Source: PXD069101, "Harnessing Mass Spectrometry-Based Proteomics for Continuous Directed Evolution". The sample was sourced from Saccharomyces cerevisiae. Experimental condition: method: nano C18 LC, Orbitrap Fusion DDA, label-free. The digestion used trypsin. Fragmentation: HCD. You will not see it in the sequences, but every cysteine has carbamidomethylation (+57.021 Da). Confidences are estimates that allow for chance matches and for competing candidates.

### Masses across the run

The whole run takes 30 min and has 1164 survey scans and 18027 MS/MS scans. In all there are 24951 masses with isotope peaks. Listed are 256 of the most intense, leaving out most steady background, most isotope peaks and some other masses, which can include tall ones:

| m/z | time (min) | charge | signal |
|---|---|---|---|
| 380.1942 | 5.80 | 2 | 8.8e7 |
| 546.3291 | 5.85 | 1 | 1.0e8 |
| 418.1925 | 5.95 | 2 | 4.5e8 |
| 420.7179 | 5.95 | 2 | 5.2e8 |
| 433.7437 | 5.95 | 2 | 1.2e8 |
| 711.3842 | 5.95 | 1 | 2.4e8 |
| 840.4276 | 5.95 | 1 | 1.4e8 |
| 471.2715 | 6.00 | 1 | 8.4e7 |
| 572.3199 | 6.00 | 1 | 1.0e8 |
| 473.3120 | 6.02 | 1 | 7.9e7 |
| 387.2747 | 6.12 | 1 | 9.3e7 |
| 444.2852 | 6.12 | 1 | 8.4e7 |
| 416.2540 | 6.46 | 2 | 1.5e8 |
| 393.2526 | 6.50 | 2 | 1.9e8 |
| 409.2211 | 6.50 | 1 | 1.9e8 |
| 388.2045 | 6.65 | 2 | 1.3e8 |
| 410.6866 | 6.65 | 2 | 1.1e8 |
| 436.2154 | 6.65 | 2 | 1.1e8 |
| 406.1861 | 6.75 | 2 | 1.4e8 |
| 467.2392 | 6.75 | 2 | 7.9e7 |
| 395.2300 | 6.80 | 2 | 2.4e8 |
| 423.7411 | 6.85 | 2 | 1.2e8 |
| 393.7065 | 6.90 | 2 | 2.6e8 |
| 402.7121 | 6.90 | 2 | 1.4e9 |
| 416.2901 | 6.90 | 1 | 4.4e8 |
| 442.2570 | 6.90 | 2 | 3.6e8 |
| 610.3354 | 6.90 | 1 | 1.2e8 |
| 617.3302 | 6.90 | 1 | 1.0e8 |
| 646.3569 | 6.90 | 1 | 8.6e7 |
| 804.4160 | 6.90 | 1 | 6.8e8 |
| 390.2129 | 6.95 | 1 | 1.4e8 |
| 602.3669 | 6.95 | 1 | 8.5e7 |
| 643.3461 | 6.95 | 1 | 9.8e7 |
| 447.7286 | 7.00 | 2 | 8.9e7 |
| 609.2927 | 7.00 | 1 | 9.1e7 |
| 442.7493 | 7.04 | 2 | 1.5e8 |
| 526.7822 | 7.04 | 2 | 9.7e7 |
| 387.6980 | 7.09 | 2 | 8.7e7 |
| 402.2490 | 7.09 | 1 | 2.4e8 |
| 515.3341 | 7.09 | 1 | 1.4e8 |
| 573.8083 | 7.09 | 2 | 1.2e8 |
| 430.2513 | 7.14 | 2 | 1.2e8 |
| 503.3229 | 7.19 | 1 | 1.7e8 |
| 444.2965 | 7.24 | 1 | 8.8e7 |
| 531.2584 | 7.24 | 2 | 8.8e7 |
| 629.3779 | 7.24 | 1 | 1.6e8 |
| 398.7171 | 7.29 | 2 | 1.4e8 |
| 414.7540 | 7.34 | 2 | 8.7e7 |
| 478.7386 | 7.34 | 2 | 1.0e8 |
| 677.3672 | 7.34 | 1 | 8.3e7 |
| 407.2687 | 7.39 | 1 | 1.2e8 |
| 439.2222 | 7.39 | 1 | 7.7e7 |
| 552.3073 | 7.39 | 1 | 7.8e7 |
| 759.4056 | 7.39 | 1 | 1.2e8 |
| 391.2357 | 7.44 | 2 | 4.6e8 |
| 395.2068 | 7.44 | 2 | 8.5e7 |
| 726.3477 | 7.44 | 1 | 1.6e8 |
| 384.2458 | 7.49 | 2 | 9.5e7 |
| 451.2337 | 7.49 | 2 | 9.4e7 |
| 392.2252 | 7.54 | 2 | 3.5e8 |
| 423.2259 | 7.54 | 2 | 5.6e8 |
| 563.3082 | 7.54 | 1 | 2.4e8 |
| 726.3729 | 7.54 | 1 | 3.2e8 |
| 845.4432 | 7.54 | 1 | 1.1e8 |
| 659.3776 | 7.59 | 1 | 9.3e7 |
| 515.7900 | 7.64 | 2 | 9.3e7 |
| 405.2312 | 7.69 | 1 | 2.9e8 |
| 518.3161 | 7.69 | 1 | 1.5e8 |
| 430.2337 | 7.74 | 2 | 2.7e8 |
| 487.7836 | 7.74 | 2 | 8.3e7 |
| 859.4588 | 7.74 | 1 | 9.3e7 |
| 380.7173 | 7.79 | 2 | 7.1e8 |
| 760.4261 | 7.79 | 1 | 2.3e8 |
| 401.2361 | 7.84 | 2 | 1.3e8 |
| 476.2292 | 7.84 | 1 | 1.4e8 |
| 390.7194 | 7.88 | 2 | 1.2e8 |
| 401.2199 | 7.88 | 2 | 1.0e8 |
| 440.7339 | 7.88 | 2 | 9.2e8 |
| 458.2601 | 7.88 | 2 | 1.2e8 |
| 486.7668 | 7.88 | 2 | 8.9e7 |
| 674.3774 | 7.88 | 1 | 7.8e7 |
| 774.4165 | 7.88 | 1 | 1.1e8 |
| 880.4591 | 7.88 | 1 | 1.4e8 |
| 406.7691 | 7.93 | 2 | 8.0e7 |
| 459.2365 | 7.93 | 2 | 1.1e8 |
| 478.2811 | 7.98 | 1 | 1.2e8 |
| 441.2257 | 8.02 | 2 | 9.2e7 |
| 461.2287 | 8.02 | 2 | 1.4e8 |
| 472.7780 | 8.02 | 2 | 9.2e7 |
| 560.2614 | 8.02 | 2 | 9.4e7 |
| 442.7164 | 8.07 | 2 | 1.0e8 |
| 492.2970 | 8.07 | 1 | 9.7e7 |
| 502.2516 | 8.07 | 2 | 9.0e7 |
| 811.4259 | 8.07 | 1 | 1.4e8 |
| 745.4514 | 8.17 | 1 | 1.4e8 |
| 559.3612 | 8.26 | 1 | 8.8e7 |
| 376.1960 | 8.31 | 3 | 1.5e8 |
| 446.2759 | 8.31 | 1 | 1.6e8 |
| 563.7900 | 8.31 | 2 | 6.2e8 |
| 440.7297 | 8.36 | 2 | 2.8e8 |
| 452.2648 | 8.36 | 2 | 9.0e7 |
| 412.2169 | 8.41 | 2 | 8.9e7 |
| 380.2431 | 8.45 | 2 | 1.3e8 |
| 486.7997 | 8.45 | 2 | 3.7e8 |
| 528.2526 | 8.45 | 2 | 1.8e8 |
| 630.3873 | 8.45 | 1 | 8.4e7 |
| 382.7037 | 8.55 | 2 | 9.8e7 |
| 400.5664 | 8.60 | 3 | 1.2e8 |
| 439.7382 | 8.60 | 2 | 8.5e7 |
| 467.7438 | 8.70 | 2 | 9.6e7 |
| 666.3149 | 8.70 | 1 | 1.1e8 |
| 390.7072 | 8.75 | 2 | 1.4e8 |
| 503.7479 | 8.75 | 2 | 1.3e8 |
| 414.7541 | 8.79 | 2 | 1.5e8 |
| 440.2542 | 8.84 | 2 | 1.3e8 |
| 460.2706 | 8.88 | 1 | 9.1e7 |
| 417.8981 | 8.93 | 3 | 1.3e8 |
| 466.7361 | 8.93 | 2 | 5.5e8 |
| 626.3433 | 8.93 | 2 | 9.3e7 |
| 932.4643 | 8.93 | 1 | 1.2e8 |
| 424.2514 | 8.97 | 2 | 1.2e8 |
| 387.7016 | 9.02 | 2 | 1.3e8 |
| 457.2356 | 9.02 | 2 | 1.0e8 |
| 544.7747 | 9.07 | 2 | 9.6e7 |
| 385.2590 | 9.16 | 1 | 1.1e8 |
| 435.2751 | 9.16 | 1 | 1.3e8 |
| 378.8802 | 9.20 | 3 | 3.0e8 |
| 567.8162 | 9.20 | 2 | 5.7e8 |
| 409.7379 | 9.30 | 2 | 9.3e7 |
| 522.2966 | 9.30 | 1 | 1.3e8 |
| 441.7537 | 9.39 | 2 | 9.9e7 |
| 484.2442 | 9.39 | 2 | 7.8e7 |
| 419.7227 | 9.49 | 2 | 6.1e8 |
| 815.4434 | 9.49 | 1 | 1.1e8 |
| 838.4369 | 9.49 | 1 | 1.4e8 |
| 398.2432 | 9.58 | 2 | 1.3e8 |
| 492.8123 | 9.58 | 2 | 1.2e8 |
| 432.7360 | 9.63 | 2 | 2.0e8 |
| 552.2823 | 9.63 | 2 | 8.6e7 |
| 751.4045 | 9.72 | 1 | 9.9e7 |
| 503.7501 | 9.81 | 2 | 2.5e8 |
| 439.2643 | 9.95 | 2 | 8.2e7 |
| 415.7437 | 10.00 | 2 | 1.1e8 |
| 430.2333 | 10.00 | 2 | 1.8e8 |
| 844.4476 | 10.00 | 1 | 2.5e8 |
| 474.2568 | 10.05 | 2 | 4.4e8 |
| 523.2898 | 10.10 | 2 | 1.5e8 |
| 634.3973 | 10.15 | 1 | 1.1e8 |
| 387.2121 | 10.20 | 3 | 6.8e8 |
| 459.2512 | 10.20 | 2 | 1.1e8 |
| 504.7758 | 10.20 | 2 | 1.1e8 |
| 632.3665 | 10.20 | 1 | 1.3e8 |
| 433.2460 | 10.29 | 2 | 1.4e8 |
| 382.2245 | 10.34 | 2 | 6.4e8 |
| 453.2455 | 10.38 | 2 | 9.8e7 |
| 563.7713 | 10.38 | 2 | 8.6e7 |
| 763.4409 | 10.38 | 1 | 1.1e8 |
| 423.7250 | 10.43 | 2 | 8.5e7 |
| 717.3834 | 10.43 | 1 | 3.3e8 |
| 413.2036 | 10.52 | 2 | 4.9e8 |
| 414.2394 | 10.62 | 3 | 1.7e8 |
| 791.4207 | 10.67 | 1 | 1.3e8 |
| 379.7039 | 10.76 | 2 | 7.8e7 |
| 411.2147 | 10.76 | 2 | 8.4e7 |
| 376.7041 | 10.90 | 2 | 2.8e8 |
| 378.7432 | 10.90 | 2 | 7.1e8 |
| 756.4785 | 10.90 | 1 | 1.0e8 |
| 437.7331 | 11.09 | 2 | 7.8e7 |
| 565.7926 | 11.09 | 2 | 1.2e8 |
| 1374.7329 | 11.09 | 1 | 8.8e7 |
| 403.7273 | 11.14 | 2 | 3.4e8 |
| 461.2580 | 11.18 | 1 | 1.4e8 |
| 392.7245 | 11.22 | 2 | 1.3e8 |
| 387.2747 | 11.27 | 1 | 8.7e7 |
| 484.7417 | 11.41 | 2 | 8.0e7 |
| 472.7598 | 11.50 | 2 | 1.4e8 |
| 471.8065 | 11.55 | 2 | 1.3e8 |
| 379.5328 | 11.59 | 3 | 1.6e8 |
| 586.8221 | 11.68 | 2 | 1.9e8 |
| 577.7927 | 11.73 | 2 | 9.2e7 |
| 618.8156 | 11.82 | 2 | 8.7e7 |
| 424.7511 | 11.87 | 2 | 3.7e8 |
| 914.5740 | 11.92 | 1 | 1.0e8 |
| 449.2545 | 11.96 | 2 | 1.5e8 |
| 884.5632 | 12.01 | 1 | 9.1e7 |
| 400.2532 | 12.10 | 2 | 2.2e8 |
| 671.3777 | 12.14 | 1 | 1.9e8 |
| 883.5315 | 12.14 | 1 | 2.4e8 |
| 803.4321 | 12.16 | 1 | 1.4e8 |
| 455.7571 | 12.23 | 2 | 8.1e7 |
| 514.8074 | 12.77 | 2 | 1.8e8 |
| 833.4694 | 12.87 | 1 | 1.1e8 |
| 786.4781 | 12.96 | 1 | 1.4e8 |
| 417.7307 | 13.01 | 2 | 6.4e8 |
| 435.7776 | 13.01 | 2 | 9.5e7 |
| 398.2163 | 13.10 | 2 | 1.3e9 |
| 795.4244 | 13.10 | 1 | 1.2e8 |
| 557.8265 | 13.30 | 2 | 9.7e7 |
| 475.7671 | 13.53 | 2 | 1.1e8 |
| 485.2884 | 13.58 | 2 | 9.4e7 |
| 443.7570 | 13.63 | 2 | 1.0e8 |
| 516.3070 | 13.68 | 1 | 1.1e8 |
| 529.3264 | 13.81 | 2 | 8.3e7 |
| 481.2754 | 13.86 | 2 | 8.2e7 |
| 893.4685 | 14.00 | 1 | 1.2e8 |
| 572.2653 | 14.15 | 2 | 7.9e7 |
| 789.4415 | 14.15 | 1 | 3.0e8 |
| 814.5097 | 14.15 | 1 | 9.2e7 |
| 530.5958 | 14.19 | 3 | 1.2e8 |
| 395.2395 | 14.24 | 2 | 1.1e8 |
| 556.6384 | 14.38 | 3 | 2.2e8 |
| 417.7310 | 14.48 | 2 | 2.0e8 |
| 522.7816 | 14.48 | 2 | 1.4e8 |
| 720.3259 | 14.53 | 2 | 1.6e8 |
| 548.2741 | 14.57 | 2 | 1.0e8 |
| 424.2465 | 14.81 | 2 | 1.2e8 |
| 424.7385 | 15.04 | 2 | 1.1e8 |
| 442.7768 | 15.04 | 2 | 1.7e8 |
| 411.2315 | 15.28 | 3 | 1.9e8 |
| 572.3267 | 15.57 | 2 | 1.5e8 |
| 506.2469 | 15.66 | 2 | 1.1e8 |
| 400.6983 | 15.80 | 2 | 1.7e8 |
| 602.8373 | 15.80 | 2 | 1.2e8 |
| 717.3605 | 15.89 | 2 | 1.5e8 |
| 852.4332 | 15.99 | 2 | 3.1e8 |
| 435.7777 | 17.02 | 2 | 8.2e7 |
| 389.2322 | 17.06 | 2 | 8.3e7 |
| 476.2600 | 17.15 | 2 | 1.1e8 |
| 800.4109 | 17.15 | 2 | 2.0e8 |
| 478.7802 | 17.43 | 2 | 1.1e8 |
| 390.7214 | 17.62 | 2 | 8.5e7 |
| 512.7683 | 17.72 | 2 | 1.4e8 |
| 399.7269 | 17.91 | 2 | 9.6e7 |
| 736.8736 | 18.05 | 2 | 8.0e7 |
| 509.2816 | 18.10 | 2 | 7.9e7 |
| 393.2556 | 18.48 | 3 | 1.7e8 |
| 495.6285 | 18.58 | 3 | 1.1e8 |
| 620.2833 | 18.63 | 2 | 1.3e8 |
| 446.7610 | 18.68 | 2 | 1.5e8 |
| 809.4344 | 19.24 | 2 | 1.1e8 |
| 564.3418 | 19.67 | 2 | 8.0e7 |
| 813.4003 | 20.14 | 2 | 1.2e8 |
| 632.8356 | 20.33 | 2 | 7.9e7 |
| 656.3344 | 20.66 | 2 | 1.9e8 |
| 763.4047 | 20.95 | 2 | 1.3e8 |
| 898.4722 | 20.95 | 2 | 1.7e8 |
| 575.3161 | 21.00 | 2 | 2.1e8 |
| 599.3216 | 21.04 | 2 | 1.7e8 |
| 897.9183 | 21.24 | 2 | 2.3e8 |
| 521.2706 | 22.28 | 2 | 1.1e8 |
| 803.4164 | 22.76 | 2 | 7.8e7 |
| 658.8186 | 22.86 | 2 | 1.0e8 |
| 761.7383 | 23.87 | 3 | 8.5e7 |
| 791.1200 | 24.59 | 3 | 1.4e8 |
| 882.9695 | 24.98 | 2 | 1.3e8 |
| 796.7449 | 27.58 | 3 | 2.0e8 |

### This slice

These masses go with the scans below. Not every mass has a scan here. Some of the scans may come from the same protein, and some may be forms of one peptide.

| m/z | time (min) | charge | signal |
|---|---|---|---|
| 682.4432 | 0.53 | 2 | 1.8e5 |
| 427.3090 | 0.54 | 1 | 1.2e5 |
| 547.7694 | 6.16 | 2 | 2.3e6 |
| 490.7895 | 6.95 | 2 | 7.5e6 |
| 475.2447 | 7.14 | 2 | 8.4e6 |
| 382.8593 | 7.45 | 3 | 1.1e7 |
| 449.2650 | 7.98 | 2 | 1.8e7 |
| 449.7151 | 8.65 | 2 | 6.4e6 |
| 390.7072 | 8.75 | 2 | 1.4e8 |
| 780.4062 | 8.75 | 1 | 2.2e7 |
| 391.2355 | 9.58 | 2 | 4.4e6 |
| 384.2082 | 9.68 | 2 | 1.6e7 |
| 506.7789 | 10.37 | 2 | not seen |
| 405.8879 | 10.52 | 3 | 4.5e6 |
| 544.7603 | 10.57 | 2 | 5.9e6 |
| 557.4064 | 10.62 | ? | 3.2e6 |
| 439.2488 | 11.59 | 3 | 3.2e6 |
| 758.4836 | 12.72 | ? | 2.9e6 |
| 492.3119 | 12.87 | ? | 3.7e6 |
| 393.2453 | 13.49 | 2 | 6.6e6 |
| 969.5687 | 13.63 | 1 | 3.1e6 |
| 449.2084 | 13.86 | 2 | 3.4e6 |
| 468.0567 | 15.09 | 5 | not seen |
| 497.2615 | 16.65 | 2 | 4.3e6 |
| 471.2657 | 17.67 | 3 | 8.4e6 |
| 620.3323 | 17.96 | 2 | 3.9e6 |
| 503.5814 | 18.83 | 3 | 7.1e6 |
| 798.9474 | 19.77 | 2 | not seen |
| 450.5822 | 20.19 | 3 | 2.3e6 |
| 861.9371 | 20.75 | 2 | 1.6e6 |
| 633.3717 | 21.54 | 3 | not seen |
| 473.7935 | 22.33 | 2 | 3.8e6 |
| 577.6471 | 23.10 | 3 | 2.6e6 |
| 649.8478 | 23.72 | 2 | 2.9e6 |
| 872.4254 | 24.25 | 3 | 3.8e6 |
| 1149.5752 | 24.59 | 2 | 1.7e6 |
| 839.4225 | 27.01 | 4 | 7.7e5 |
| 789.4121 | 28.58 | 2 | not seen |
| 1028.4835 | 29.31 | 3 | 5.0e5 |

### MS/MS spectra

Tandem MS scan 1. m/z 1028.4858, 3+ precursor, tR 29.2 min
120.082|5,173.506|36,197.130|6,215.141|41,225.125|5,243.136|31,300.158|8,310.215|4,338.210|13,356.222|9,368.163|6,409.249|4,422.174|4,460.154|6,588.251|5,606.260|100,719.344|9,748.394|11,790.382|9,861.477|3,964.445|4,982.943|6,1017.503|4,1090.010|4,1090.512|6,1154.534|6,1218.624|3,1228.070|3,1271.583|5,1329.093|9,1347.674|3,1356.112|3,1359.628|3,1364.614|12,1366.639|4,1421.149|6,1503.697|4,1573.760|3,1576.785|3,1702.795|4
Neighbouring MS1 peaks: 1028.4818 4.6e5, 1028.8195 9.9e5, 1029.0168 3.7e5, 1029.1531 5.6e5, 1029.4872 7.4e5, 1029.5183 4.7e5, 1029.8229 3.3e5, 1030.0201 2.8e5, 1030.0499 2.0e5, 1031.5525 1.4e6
Best match: EIIADSFETIMMAQHYDANIAIPSCDK (very strong, 99%)
Identified fragments:
120.082,imm. F
215.141,a2
225.125,b2-H2O
243.136,b2
300.158,internal IAD
338.210,b3-H2O
356.222,b3
409.249,b4-H2O
422.174,y3
460.154,internal PSCD
588.251,y5-H2O
606.260,y5
719.344,y6
790.382,y7
982.943,y17(2+)
1017.503,y9
1090.010,y19(2+)
1090.512,y19(2+) M+1
1154.534,y20(2+)
1228.070,y21(2+)
1271.583,y22(2+)
1329.093,y23(2+)
1356.112,y24-NH3(2+)
1364.614,y24(2+)
1366.639,y12
1421.149,y25(2+)
1503.697,y13
1702.795,y15

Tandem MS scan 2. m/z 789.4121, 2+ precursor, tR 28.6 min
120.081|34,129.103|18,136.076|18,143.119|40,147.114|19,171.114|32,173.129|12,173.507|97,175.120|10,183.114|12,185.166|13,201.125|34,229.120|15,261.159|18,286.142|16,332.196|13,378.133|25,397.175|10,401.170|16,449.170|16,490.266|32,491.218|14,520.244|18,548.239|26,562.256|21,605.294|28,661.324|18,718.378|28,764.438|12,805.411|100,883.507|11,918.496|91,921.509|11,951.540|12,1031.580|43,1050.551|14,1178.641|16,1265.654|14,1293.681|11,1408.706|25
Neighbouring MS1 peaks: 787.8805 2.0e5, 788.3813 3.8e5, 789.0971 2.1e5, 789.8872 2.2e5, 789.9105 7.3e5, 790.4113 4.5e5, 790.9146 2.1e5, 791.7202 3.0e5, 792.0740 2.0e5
Best match: EVDAIEYLEQQLK (strong, 90%)
Identified fragments:
129.103,y1-H2O
136.076,imm. Y
147.114,y1
201.125,a2
229.120,b2
397.175,b4-H2O
921.509,y7
1050.551,y8

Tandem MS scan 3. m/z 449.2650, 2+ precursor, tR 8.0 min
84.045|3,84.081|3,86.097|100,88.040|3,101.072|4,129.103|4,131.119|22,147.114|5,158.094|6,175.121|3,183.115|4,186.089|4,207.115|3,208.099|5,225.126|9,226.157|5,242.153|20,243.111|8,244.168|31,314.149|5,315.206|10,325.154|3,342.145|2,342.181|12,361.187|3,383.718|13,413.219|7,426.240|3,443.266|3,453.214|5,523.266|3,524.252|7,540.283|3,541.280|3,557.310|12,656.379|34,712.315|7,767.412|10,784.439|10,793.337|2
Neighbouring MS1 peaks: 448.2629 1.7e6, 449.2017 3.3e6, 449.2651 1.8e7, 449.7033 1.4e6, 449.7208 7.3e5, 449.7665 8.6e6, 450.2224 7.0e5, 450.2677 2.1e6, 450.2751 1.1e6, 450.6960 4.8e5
Best match: IQVNQAPK (very strong, 99%)
Identified fragments:
84.045,imm. Q-NH3
84.081,imm. K-NH3
86.097,imm. L/I
101.072,imm. Q
129.103,y1-H2O
147.114,y1
225.126,b2-NH3
226.157,y2-H2O
242.153,b2
243.111,internal NQ
244.168,y2
314.149,internal NQA
315.206,y3
342.181,internal QVN
413.219,internal VNQA
426.240,y4-NH3
443.266,y4
540.283,y5-NH3
557.310,y5
656.379,y6
767.412,y7-NH3
784.439,y7

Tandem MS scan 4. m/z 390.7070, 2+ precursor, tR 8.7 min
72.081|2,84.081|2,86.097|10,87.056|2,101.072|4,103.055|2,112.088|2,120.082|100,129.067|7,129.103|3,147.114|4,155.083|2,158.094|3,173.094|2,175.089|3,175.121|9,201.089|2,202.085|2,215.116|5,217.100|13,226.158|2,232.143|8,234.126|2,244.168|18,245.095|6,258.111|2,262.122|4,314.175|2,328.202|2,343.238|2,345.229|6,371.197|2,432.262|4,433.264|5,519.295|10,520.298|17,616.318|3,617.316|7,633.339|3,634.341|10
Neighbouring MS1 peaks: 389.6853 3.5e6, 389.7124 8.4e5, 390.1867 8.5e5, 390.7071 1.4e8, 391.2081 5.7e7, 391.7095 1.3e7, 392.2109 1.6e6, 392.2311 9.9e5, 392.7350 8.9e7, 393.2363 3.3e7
Best match: FNSSIGR (very strong, 99%)
Identified fragments:
86.097,imm. L/I
87.056,imm. N
112.088,imm. R-NH3
120.082,imm. F
158.094,y1-NH3
175.121,y1
202.085,internal NS
215.116,y2-NH3
232.143,y2
234.126,a2
245.095,b2-NH3
262.122,b2
328.202,y3-NH3
345.229,y3
432.262,y4
519.295,y5
616.318,y6-NH3
633.339,y6

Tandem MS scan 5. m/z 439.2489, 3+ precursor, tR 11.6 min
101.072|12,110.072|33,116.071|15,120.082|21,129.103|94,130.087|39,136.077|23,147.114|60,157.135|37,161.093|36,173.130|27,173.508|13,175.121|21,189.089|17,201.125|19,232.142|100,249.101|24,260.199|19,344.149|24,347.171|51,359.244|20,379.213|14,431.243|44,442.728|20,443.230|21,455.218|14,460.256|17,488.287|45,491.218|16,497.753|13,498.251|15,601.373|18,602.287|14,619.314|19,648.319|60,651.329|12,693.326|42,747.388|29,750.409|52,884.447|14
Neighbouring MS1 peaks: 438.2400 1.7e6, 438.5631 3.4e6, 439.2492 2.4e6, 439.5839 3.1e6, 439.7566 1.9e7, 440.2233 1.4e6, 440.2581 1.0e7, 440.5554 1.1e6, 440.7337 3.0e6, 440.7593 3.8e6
Best match: LNKEETIELAR (moderate, 70%)
Identified fragments:
175.121,y1
359.244,y3
488.287,y4
601.373,y5

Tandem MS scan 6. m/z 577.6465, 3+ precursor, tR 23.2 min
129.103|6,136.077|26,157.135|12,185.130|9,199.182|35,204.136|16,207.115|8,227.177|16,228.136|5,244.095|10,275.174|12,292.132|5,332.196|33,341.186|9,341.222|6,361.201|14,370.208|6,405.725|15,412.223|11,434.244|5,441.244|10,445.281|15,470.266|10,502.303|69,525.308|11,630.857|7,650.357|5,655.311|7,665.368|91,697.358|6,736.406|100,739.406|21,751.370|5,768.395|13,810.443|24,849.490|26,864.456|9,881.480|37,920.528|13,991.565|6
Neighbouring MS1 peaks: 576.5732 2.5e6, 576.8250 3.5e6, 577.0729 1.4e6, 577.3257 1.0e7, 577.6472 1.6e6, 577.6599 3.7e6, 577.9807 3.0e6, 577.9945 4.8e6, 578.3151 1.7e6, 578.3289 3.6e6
Best match: VELGLSHFPESQFLK (weak, 45%)
Identified fragments:
129.103,y1-H2O
204.136,y3(2+)
736.406,b7

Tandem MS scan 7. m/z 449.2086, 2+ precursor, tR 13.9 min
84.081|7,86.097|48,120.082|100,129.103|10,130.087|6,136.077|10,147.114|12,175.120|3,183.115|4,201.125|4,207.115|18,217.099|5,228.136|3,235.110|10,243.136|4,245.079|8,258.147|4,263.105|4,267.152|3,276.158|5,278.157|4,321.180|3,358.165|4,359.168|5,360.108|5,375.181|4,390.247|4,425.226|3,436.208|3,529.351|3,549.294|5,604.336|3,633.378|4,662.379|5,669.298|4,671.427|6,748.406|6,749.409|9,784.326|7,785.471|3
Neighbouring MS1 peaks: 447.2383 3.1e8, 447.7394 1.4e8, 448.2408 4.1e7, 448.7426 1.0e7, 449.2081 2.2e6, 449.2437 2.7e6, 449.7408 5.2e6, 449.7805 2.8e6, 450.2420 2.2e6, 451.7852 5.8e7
Best match: LDDEFMK (very strong, 99%)
Identified fragments:
84.081,imm. K-NH3
86.097,imm. L/I
120.082,imm. F
129.103,y1-H2O
130.087,y1-NH3
147.114,y1
201.125,a2
245.079,internal DE
278.157,y2
360.108,internal DDE
425.226,y3
669.298,y5
784.326,y6

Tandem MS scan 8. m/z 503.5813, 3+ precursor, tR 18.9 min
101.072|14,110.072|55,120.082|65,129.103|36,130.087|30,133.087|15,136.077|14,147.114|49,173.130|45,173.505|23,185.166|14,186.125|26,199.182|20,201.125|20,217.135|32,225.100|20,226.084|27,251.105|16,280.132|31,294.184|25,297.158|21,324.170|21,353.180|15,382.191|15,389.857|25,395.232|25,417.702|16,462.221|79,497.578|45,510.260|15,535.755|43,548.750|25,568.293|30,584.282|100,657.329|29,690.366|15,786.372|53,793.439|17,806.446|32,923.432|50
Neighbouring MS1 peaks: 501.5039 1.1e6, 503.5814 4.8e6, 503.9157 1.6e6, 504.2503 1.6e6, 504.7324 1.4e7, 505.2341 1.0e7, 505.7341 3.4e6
Best match: QNVPFHEFDTFK (very strong, 99%)
Identified fragments:
101.072,a1
110.072,imm. H
120.082,imm. F
129.103,y1-H2O
130.087,y1-NH3
147.114,y1
225.100,b2-H2O
226.084,b2-NH3
294.184,y2
324.170,b3-H2O
353.180,b6-H2O(2+)
382.191,internal PFH
389.857,y9(3+)
395.232,y3
417.702,b7-H2O(2+)
462.221,y7(2+)
497.578,parent-H2O(3+)
510.260,y4
535.755,y8(2+)
548.750,b9-H2O(2+)
568.293,b5-H2O
584.282,y9(2+)
657.329,y5
786.372,y6
923.432,y7

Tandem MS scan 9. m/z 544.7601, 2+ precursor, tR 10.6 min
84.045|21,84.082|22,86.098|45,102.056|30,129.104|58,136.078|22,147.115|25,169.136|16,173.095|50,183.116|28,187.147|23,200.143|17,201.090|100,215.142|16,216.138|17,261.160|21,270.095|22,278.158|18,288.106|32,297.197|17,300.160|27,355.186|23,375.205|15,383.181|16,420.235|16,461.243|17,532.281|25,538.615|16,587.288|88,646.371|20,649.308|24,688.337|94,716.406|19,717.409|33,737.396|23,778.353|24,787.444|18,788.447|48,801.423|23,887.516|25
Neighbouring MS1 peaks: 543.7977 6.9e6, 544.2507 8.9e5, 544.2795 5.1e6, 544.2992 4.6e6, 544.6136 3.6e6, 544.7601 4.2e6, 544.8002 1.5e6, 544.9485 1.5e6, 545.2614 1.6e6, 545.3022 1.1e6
Best match: AEEEKHAM(ox)K (strong, 85%)
Identified fragments:
84.045,imm. E-H2O
84.082,imm. K-NH3
102.056,imm. E
147.115,y1
173.095,a2
201.090,b2

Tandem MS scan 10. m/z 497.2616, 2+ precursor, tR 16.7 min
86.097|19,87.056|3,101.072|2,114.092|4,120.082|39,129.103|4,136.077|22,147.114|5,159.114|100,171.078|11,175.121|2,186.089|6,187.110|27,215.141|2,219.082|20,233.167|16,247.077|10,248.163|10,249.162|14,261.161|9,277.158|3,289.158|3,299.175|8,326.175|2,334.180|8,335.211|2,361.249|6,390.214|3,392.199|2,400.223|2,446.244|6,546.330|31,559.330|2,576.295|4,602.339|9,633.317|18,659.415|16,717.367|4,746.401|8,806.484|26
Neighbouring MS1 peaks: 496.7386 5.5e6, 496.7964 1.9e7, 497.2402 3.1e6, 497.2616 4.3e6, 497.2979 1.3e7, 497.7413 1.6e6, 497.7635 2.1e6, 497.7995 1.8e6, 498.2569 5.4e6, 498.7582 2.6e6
Best match: YLDPLMNK (very strong, 98%)
Identified fragments:
86.097,imm. L/I
87.056,imm. N
129.103,y1-H2O
136.077,imm. Y
147.114,y1
249.162,a2
261.161,y2
277.158,b2
392.199,y3
602.339,y5
717.367,y6

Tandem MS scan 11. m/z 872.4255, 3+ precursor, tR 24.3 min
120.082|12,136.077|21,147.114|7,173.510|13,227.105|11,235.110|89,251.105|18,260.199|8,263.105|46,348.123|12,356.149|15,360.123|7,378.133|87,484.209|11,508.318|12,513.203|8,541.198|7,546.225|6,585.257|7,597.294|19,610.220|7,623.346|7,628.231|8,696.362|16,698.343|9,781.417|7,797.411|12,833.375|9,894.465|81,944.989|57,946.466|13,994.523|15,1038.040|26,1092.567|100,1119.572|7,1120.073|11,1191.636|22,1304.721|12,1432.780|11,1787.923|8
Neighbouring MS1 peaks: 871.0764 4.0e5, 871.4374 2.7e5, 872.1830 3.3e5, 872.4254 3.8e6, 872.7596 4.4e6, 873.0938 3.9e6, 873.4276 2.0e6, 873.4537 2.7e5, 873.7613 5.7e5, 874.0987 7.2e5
Best match: DFDYSVTPEEGALVPEKDDTFLK (very strong, 99%)
Identified fragments:
120.082,imm. F
136.077,imm. Y
147.114,y1
227.105,internal PE
235.110,a2
251.105,internal YS
260.199,y2
263.105,b2
356.149,internal PEE
360.123,b3-H2O
378.133,b3
484.209,internal PEEGA
508.318,y4
513.203,a4
541.198,b4
585.257,internal PEKDD
597.294,internal PEEGAL
610.220,b5-H2O
623.346,y5
628.231,b5
781.417,y14(2+)
894.465,y16(2+)
944.989,y17(2+)
994.523,y18(2+)
1038.040,y19(2+)
1092.567,y9
1119.572,y20(2+)
1120.073,y20(2+) M+1
1191.636,y10
1304.721,y11
1432.780,y13
1787.923,y16

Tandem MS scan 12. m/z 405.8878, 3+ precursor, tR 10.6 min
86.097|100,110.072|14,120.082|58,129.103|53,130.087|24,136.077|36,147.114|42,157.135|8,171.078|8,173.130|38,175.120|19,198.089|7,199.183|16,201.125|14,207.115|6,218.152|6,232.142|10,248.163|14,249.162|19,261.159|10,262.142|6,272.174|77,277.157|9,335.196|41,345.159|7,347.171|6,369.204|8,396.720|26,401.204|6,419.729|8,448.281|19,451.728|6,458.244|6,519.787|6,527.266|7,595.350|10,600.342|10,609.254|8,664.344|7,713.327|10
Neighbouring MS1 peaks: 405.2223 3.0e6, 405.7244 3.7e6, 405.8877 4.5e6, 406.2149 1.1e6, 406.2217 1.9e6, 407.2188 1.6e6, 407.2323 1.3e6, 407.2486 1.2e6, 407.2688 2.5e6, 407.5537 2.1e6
Best match: IIYLAHEDNK (moderate, 65%)
Identified fragments:
86.097,imm. L/I
110.072,imm. H
129.103,y1-H2O
130.087,y1-NH3
136.077,imm. Y
147.114,y1
199.183,a2
261.159,y2
713.327,y6

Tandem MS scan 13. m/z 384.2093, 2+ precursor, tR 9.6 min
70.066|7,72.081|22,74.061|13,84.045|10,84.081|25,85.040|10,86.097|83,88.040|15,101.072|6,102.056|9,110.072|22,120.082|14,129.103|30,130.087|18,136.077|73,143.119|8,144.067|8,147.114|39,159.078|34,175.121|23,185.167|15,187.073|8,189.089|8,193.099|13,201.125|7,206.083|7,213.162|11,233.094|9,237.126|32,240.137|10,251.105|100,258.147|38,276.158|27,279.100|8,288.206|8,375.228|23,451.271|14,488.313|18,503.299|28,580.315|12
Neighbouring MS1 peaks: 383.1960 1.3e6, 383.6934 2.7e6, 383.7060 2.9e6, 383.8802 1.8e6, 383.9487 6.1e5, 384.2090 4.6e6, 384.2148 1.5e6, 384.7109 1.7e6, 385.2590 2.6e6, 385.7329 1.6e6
Best match: TYGLGTR (strong, 90%)
Identified fragments:
74.061,a1
86.097,imm. L/I
136.077,imm. Y
175.121,y1
237.126,a2
503.299,y5

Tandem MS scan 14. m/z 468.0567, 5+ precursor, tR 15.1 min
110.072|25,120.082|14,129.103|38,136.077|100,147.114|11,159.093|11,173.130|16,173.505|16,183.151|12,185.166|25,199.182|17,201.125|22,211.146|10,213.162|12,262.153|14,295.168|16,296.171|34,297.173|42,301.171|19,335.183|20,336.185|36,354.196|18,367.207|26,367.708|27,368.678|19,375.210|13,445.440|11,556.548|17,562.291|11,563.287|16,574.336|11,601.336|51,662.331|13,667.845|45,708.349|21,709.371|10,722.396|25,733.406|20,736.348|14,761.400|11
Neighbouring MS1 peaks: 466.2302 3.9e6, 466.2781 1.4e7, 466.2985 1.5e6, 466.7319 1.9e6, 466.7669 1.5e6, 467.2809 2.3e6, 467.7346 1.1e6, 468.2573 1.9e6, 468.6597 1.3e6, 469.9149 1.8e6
Best match: IPAEHLNVKPLEEQHPLESR (strong, 90%)
Identified fragments:
110.072,imm. H
183.151,a2
211.146,b2
262.153,y2
301.171,y5(2+)
445.440,y19(5+)
601.336,y5
662.331,internal PAEHLN
667.845,y11(2+)
709.371,y18(3+)

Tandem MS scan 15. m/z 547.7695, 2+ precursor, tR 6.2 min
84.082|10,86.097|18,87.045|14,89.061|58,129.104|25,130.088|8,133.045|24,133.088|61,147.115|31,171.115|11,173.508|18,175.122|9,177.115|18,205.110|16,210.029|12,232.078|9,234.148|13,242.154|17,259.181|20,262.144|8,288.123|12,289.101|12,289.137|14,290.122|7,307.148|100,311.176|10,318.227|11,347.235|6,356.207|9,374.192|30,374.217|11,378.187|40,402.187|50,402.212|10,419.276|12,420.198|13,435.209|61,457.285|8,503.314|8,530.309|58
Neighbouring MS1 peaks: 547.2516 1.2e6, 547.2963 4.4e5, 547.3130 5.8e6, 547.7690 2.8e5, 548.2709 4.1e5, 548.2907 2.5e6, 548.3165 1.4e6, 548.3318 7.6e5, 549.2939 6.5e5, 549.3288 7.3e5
Best match: no confident match

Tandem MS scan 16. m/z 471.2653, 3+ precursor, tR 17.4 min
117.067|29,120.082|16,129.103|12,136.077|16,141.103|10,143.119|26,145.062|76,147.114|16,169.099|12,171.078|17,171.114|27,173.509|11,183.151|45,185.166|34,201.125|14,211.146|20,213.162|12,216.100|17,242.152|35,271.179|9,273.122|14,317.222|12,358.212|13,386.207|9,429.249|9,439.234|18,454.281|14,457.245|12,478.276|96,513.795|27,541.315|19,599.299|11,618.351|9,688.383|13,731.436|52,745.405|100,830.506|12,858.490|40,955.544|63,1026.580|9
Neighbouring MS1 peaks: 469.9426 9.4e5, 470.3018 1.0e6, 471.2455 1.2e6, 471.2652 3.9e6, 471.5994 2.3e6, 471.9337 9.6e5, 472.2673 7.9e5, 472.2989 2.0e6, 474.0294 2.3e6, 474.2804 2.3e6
Best match: SGAGLAPLGFSHGLK (very strong, 99%)
Identified fragments:
117.067,a2
120.082,imm. F
129.103,y1-H2O
141.103,internal AP-CO
143.119,internal GL-CO
145.062,b2
147.114,y1
169.099,internal AP
171.114,internal GL
183.151,internal PL-CO
211.146,internal PL
216.100,b3
242.152,internal AGL
273.122,b4
317.222,y3
358.212,a5
386.207,b5
429.249,a6
439.234,b6-H2O
454.281,y4
457.245,b6
478.276,y9(2+)
513.795,y10(2+)
541.315,y5
688.383,y6
745.405,y7
858.490,y8
955.544,y9
1026.580,y10

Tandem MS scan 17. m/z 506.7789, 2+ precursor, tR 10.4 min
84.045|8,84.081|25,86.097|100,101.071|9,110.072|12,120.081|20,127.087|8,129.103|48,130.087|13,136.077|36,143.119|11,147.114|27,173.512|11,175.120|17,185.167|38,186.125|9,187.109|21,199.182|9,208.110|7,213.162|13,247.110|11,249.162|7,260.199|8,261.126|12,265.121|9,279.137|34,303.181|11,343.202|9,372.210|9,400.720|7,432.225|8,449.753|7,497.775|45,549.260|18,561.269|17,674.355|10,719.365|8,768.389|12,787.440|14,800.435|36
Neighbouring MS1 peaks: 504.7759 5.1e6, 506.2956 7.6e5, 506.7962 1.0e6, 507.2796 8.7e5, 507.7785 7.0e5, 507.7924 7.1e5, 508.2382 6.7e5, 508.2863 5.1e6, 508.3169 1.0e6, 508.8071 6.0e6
Best match: QPLLEEQR (very strong, 99%)
Identified fragments:
84.045,imm. E-H2O
86.097,imm. L/I
101.071,a1
175.120,y1
208.110,b2-H2O
303.181,y2
432.225,y3
497.775,parent-H2O(2+)
561.269,y4
674.355,y5
787.440,y6

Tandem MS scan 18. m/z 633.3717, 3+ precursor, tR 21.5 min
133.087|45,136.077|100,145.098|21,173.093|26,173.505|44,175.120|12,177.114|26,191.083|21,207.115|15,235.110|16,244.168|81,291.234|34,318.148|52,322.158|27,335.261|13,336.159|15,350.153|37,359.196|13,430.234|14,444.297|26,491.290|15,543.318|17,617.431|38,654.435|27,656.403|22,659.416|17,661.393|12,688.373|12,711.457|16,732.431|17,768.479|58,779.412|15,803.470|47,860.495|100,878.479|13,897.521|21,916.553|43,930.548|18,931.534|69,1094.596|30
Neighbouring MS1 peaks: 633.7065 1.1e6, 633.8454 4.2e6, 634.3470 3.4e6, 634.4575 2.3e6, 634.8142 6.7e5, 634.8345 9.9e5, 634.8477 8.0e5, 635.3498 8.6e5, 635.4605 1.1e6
Best match: LIGHIVPEAAEGGPIGLVR (strong, 90%)
Identified fragments:
175.120,y1
444.297,y4
654.435,y6
711.457,y7
768.479,y8
897.521,y9
930.548,b9

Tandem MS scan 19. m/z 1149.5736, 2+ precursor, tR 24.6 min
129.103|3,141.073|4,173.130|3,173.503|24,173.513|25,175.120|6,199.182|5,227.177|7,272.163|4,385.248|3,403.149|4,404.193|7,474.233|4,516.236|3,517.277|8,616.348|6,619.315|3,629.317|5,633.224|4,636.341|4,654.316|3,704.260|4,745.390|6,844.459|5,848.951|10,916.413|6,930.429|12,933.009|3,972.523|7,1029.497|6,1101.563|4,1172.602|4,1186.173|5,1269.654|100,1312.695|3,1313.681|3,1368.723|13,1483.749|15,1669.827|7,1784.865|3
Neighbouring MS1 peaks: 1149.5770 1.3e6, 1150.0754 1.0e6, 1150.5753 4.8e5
Best match: LLASEDWDVPAEQVEVINDR (very strong, 99%)
Identified fragments:
175.120,y1
199.182,a2
227.177,b2
272.163,internal LAS
385.248,b4
403.149,internal ASED
404.193,y3
517.277,y4
616.348,y5
629.317,b6
654.316,internal PAEQVE
745.390,y6
844.459,y7
930.429,b8
972.523,y8
1029.497,b9
1101.563,y9
1172.602,y10
1269.654,y11
1368.723,y12
1483.749,y13
1669.827,y14
1784.865,y15

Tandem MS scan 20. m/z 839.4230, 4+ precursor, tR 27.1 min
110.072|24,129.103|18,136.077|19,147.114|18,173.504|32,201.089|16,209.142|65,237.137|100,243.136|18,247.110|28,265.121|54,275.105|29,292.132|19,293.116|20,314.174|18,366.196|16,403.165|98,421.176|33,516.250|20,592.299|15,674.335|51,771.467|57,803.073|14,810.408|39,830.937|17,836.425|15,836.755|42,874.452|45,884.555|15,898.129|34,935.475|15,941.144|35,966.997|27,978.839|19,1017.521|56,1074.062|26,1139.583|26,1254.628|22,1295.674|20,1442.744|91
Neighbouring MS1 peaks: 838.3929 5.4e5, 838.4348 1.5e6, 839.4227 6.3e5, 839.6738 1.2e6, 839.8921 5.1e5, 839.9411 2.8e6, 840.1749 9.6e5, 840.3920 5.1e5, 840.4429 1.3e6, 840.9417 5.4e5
Best match: EYQLEALTEMLTGQKPTGPGGAASHLPNAMNK (strong, 90%)
Identified fragments:
110.072,imm. H
129.103,y1-H2O
136.077,imm. Y
147.114,y1
201.089,internal EA
243.136,internal LE
265.121,a2
275.105,b2-H2O
292.132,internal YQ
293.116,b2
314.174,internal LEA
403.165,b3-H2O
421.176,b3
516.250,b4-H2O
674.335,y6
803.073,y24(3+)
810.408,y17(2+)
836.755,y25(3+)
874.452,y18(2+)
898.129,y27(3+)
941.144,y28(3+)
966.997,y20(2+)
978.839,y29(3+)
1017.521,y21(2+)
1074.062,y22(2+)
1139.583,y23(2+)
1254.628,y25(2+)

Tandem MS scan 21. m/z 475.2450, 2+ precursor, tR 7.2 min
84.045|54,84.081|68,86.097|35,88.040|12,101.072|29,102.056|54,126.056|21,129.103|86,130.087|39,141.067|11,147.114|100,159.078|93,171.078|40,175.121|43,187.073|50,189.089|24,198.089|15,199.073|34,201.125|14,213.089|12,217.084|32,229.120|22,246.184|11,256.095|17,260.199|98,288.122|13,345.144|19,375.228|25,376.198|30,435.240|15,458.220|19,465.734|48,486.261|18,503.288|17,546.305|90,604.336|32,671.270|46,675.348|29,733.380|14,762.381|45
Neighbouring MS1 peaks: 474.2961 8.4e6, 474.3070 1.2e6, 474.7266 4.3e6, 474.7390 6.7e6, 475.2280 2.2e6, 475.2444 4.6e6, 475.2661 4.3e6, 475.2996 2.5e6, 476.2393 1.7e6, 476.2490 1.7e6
Best match: QSETQDLK via the M+1 peak (strong, 90%)
Identified fragments:
84.045,imm. E-H2O
84.081,imm. K-NH3
86.097,imm. L/I
88.040,imm. D
101.072,a1
102.056,imm. E
129.103,y1-H2O
130.087,y1-NH3
147.114,y1
198.089,b2-H2O
199.073,b2-NH3
260.199,y2
345.144,b3
375.228,y3
465.734,parent-H2O(2+)
486.261,y4-NH3
503.288,y4
604.336,y5
671.270,b6-H2O
733.380,y6

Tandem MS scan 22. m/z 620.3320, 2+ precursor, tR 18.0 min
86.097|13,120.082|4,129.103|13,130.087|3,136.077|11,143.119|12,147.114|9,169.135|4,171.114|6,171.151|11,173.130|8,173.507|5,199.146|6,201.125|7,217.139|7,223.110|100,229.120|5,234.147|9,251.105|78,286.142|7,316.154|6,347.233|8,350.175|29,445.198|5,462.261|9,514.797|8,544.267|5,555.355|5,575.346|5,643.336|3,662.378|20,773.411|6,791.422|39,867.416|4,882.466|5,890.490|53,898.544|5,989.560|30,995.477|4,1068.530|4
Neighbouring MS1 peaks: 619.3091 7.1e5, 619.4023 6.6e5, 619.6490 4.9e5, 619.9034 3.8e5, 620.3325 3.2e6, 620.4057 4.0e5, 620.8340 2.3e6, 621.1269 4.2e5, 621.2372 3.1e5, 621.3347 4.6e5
Best match: SYVVESLDISK (very strong, 99%)
Identified fragments:
86.097,imm. L/I
129.103,y1-H2O
130.087,y1-NH3
136.077,imm. Y
147.114,y1
171.151,internal VV-CO
173.130,internal SL-CO
199.146,internal VV
201.125,internal SL
223.110,a2
229.120,internal VE
234.147,y2
251.105,b2
316.154,internal VES
347.233,y3
350.175,b3
445.198,internal ESLD
462.261,y4
575.346,y5
662.378,y6
773.411,y7-H2O
791.422,y7
890.490,y8
989.560,y9

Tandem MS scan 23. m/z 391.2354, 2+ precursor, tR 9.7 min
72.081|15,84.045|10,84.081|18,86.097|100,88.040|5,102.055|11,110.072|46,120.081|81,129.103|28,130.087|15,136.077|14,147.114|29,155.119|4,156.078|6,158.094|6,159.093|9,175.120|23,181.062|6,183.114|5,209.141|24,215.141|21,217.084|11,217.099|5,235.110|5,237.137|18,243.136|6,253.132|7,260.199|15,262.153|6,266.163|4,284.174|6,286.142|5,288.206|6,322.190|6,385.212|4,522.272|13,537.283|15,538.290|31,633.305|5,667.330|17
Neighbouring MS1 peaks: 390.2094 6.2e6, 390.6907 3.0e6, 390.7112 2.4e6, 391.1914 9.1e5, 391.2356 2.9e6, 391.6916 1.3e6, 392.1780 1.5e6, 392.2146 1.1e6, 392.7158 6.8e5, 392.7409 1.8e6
Best match: HVGLDIK (strong, 95%)
Identified fragments:
72.081,imm. V
84.081,imm. K-NH3
86.097,imm. L/I
88.040,imm. D
110.072,imm. H
129.103,y1-H2O
130.087,y1-NH3
147.114,y1
209.141,a2
237.137,b2
260.199,y2
266.163,a3
286.142,internal GLD
522.272,b5

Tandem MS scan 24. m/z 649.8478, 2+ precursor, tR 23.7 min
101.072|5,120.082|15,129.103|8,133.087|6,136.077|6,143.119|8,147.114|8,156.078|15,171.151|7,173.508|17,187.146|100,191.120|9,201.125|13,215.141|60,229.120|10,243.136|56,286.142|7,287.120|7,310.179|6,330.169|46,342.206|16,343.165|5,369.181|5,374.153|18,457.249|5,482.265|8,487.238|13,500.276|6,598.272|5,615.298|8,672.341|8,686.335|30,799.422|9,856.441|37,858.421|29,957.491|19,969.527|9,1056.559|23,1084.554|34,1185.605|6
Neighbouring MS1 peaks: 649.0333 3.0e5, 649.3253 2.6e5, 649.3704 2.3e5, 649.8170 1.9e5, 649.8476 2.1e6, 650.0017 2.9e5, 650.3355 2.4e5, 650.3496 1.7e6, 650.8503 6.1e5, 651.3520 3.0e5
Best match: IEVVWNTFYK (very strong, 99%)
Identified fragments:
120.082,imm. F
129.103,y1-H2O
136.077,imm. Y
147.114,y1
215.141,a2
243.136,b2
310.179,y2
342.206,b3
457.249,y3
672.341,y5
858.421,y6
957.491,y7
1056.559,y8
1185.605,y9

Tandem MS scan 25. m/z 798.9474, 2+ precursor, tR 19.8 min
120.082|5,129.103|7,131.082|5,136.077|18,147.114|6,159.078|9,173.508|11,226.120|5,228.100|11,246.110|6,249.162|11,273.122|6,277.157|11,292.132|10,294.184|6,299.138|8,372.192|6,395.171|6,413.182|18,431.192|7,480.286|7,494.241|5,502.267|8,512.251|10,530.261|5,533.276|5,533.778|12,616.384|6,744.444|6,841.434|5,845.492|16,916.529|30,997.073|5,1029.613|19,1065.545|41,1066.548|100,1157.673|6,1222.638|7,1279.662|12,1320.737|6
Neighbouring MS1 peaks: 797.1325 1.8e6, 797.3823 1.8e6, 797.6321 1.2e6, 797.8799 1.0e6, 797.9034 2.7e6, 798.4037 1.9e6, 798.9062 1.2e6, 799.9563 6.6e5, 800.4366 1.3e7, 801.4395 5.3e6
Best match: LYYQLATQSGVVVR (very strong, 99%)
Identified fragments:
136.077,imm. Y
249.162,a2
273.122,internal QSG
277.157,b2
372.192,internal QSGV
616.384,y6
744.444,y7
845.492,y8
916.529,y9
1029.613,y10
1157.673,y11
1320.737,y12

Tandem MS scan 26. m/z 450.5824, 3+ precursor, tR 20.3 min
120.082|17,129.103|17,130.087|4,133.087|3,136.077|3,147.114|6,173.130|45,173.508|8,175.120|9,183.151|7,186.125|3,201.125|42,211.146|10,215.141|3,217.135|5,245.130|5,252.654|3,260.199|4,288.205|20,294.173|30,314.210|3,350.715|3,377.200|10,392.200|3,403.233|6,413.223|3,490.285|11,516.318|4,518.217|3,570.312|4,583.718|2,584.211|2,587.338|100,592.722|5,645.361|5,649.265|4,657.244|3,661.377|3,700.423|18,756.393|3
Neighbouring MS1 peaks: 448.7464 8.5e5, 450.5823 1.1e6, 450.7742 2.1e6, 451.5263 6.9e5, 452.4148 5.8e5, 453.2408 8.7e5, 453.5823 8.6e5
Best match: GKPFFQELDIR (very strong, 99%)
Identified fragments:
120.082,imm. F
133.087,b3-H2O(2+)
175.120,y1
186.125,b2
288.205,y2
403.233,y3
413.223,b4-NH3
516.318,y4
645.361,y5
756.393,y6-NH3

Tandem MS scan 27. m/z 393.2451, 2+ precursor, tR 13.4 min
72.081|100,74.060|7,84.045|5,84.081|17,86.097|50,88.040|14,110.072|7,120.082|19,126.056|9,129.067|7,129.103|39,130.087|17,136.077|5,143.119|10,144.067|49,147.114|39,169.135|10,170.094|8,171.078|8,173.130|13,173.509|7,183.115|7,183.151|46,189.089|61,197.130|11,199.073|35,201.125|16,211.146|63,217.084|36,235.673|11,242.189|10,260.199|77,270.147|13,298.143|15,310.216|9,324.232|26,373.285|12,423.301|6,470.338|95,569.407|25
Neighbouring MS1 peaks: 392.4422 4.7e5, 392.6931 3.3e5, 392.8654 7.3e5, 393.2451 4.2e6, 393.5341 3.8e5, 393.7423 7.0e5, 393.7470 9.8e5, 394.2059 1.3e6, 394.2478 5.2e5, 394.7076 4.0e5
Best match: DTVPILK (very strong, 99%)
Identified fragments:
72.081,imm. V
74.060,imm. T
84.081,imm. K-NH3
86.097,imm. L/I
88.040,a1
129.103,y1-H2O
130.087,y1-NH3
147.114,y1
169.135,internal VP-CO
173.130,internal TV-CO
183.115,internal TV-H2O
183.151,internal PI-CO
189.089,a2
197.130,internal VP
199.073,b2-H2O
201.125,internal TV
211.146,internal PI
217.084,b2
235.673,y4(2+)
242.189,y2-H2O
260.199,y2
298.143,b3-H2O
310.216,internal VPI
324.232,internal PIL
373.285,y3
423.301,internal VPIL
470.338,y4
569.407,y5

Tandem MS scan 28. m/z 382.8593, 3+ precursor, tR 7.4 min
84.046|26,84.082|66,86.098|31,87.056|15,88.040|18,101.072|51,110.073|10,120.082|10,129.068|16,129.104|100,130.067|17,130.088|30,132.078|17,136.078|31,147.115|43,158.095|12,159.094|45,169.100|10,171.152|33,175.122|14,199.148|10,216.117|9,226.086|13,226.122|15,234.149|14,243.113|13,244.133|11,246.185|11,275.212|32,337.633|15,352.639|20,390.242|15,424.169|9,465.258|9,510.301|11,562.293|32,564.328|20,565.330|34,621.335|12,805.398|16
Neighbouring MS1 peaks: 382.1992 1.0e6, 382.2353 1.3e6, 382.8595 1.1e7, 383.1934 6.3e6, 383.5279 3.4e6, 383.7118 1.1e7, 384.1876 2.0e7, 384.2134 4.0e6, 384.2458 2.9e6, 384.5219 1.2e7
Best match: VNQGWGDDKK (very strong, 99%)
Identified fragments:
84.046,imm. Q-NH3
84.082,imm. K-NH3
87.056,imm. N
88.040,imm. D
101.072,imm. Q
129.104,y1-H2O
130.088,y1-NH3
147.115,y1
159.094,imm. W
244.133,y4-H2O(2+)
275.212,y2
390.242,y3
562.293,y5
805.398,y7

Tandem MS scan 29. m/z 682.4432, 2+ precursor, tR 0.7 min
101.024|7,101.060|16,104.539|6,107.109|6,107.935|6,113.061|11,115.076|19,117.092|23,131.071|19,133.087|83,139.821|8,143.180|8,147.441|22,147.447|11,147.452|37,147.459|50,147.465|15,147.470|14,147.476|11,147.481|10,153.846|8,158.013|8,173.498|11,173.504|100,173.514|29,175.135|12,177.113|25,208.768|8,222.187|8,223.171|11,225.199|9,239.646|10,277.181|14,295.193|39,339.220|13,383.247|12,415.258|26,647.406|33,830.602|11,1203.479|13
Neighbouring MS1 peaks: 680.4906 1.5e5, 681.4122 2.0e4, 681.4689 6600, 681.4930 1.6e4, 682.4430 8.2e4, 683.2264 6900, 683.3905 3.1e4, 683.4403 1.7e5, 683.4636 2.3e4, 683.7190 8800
Best match: unassigned

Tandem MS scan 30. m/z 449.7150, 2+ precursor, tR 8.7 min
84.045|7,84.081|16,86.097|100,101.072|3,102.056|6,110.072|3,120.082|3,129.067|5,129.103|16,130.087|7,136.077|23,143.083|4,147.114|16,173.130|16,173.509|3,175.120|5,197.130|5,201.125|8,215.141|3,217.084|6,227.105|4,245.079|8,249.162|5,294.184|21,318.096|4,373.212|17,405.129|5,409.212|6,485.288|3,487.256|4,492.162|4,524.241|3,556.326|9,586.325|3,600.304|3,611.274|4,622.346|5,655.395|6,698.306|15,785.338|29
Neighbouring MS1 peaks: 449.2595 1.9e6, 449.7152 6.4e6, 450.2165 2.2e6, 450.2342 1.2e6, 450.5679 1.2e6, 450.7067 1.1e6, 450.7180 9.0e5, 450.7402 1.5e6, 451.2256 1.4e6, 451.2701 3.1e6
Best match: ISSSDDFK (very strong, 99%)
Identified fragments:
84.081,imm. K-NH3
86.097,imm. L/I
120.082,imm. F
129.103,y1-H2O
130.087,y1-NH3
147.114,y1
173.130,a2
201.125,b2
294.184,y2
318.096,internal SDD
405.129,internal SSDD
409.212,y3
524.241,y4
611.274,y5
698.306,y6
785.338,y7

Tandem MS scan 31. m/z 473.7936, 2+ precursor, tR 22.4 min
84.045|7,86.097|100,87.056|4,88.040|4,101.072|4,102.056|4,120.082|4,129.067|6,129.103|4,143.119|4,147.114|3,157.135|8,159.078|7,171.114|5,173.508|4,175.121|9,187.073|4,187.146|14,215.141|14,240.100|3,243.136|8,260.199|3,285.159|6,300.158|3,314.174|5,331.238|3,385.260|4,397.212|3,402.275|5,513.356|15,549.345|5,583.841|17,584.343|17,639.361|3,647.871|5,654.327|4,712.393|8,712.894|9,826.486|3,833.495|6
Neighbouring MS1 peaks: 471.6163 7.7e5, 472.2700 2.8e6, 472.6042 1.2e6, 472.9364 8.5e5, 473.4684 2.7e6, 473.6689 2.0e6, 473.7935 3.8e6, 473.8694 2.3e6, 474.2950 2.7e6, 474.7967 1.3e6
Best match: LGNLFAALK (very strong, 99%)
Identified fragments:
86.097,imm. L/I
87.056,imm. N
120.082,imm. F
129.103,y1-H2O
143.119,a2
147.114,y1
171.114,b2
260.199,y2
285.159,b3
331.238,y3
402.275,y4
549.345,y5
833.495,y8

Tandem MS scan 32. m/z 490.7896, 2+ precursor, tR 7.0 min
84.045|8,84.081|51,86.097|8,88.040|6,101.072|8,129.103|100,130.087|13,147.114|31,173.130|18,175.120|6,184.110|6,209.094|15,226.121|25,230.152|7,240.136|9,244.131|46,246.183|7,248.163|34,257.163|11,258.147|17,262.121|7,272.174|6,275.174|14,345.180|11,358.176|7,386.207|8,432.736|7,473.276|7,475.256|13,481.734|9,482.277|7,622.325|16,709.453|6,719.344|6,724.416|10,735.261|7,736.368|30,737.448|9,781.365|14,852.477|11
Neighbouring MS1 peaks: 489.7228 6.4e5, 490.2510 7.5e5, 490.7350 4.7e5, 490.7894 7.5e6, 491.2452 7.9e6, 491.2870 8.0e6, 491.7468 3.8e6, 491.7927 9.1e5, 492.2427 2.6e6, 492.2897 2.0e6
Best match: KQNRPLPQ (weak, 50%)
Identified fragments:
84.045,imm. Q-NH3
84.081,imm. K-NH3
86.097,imm. L/I
101.072,imm. Q
226.121,y2-H2O
240.136,b2-NH3
244.131,y2
257.163,b2
482.277,parent-NH3(2+)
709.453,a6
724.416,y6
737.448,b6
852.477,y7

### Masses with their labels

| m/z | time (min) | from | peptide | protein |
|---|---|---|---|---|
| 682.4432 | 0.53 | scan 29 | unknown | - |
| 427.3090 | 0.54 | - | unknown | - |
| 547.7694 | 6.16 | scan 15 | unknown | - |
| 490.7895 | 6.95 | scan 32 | KQNRPLPQ (uncertain) | RPL39, if the peptide is right |
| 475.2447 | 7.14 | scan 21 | QSETQDLK via the M+1 peak | PHO3 |
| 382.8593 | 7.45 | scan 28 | VNQGWGDDKK | STM1 |
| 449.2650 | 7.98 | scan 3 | IQVNQAPK | RPL17A (or a close relative) |
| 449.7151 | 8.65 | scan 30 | ISSSDDFK | TMT1 |
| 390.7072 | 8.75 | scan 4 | FNSSIGR | RPL17A (or a close relative) |
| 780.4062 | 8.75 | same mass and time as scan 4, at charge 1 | FNSSIGR | RPL17A (or a close relative) |
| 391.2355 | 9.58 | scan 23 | HVGLDIK | IDH1 |
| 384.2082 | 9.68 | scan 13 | TYGLGTR | CDC60 |
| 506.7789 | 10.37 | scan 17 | QPLLEEQR | SLT2 |
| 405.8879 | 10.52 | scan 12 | IIYLAHEDNK (uncertain) | PRE10, if the peptide is right |
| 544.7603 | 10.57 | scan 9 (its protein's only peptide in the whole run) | AEEEKHAM(ox)K | BUD2 (rests on one peptide) |
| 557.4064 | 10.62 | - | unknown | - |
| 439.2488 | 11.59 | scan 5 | LNKEETIELAR (uncertain) | CHC1, if the peptide is right |
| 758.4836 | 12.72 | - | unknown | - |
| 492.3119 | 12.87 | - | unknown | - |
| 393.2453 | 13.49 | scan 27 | DTVPILK | TRP5 |
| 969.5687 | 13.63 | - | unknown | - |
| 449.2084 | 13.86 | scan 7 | LDDEFMK | NIP1 |
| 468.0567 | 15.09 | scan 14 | IPAEHLNVKPLEEQHPLESR | KES1 |
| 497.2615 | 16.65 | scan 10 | YLDPLMNK | KAP123 |
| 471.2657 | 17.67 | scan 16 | SGAGLAPLGFSHGLK | MET10 |
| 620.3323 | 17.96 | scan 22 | SYVVESLDISK | SCP160 |
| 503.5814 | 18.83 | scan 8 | QNVPFHEFDTFK | PYP1 |
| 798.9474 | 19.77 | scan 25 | LYYQLATQSGVVVR | HIS5 |
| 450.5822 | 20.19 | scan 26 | GKPFFQELDIR | MET10 |
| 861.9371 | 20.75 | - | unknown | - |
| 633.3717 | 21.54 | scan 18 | LIGHIVPEAAEGGPIGLVR | ILV3 |
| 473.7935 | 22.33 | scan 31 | LGNLFAALK | CLU1 |
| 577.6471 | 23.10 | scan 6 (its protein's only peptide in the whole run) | VELGLSHFPESQFLK (only a guess) | ETT1, if the peptide is right (rests on one peptide) |
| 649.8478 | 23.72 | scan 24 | IEVVWNTFYK | TMT1 |
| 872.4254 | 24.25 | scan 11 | DFDYSVTPEEGALVPEKDDTFLK | KES1 |
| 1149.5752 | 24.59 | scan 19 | LLASEDWDVPAEQVEVINDR | PCM1 |
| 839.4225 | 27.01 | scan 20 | EYQLEALTEMLTGQKPTGPGGAASHLPNAMNK | SEC23 |
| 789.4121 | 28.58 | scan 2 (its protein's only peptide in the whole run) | EVDAIEYLEQQLK | CSC1 (rests on one peptide) |
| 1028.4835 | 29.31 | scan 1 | EIIADSFETIMMAQHYDANIAIPSCDK | ILV3 |

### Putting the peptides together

- Scans 1 and 18: 2 peptides of Dihydroxy-acid dehydratase, mitochondrial (ILV3, P39522). These scans cover residues 119-145 and 507-525 of its 585 residues.
- Scans 3 and 4: 2 peptides of Large ribosomal subunit protein uL22A (RPL17A, P05740). These scans cover residues 63-69 and 117-124 of its 184 residues. Each could also come from a close relative.
- Scans 11 and 14: 2 peptides of Oxysterol-binding protein homolog 4 (KES1, P35844). These scans cover residues 295-314 and 364-386 of its 434 residues.
- Scans 16 and 26: 2 peptides of Sulfite reductase [NADPH] flavoprotein component (MET10, P39692). These scans cover residues 69-94 of its 1035 residues.
- Scans 24 and 30: 2 peptides of Trans-aconitate 3-methyltransferase (TMT1, P32643). These scans cover residues 95-102 and 285-294 of its 299 residues.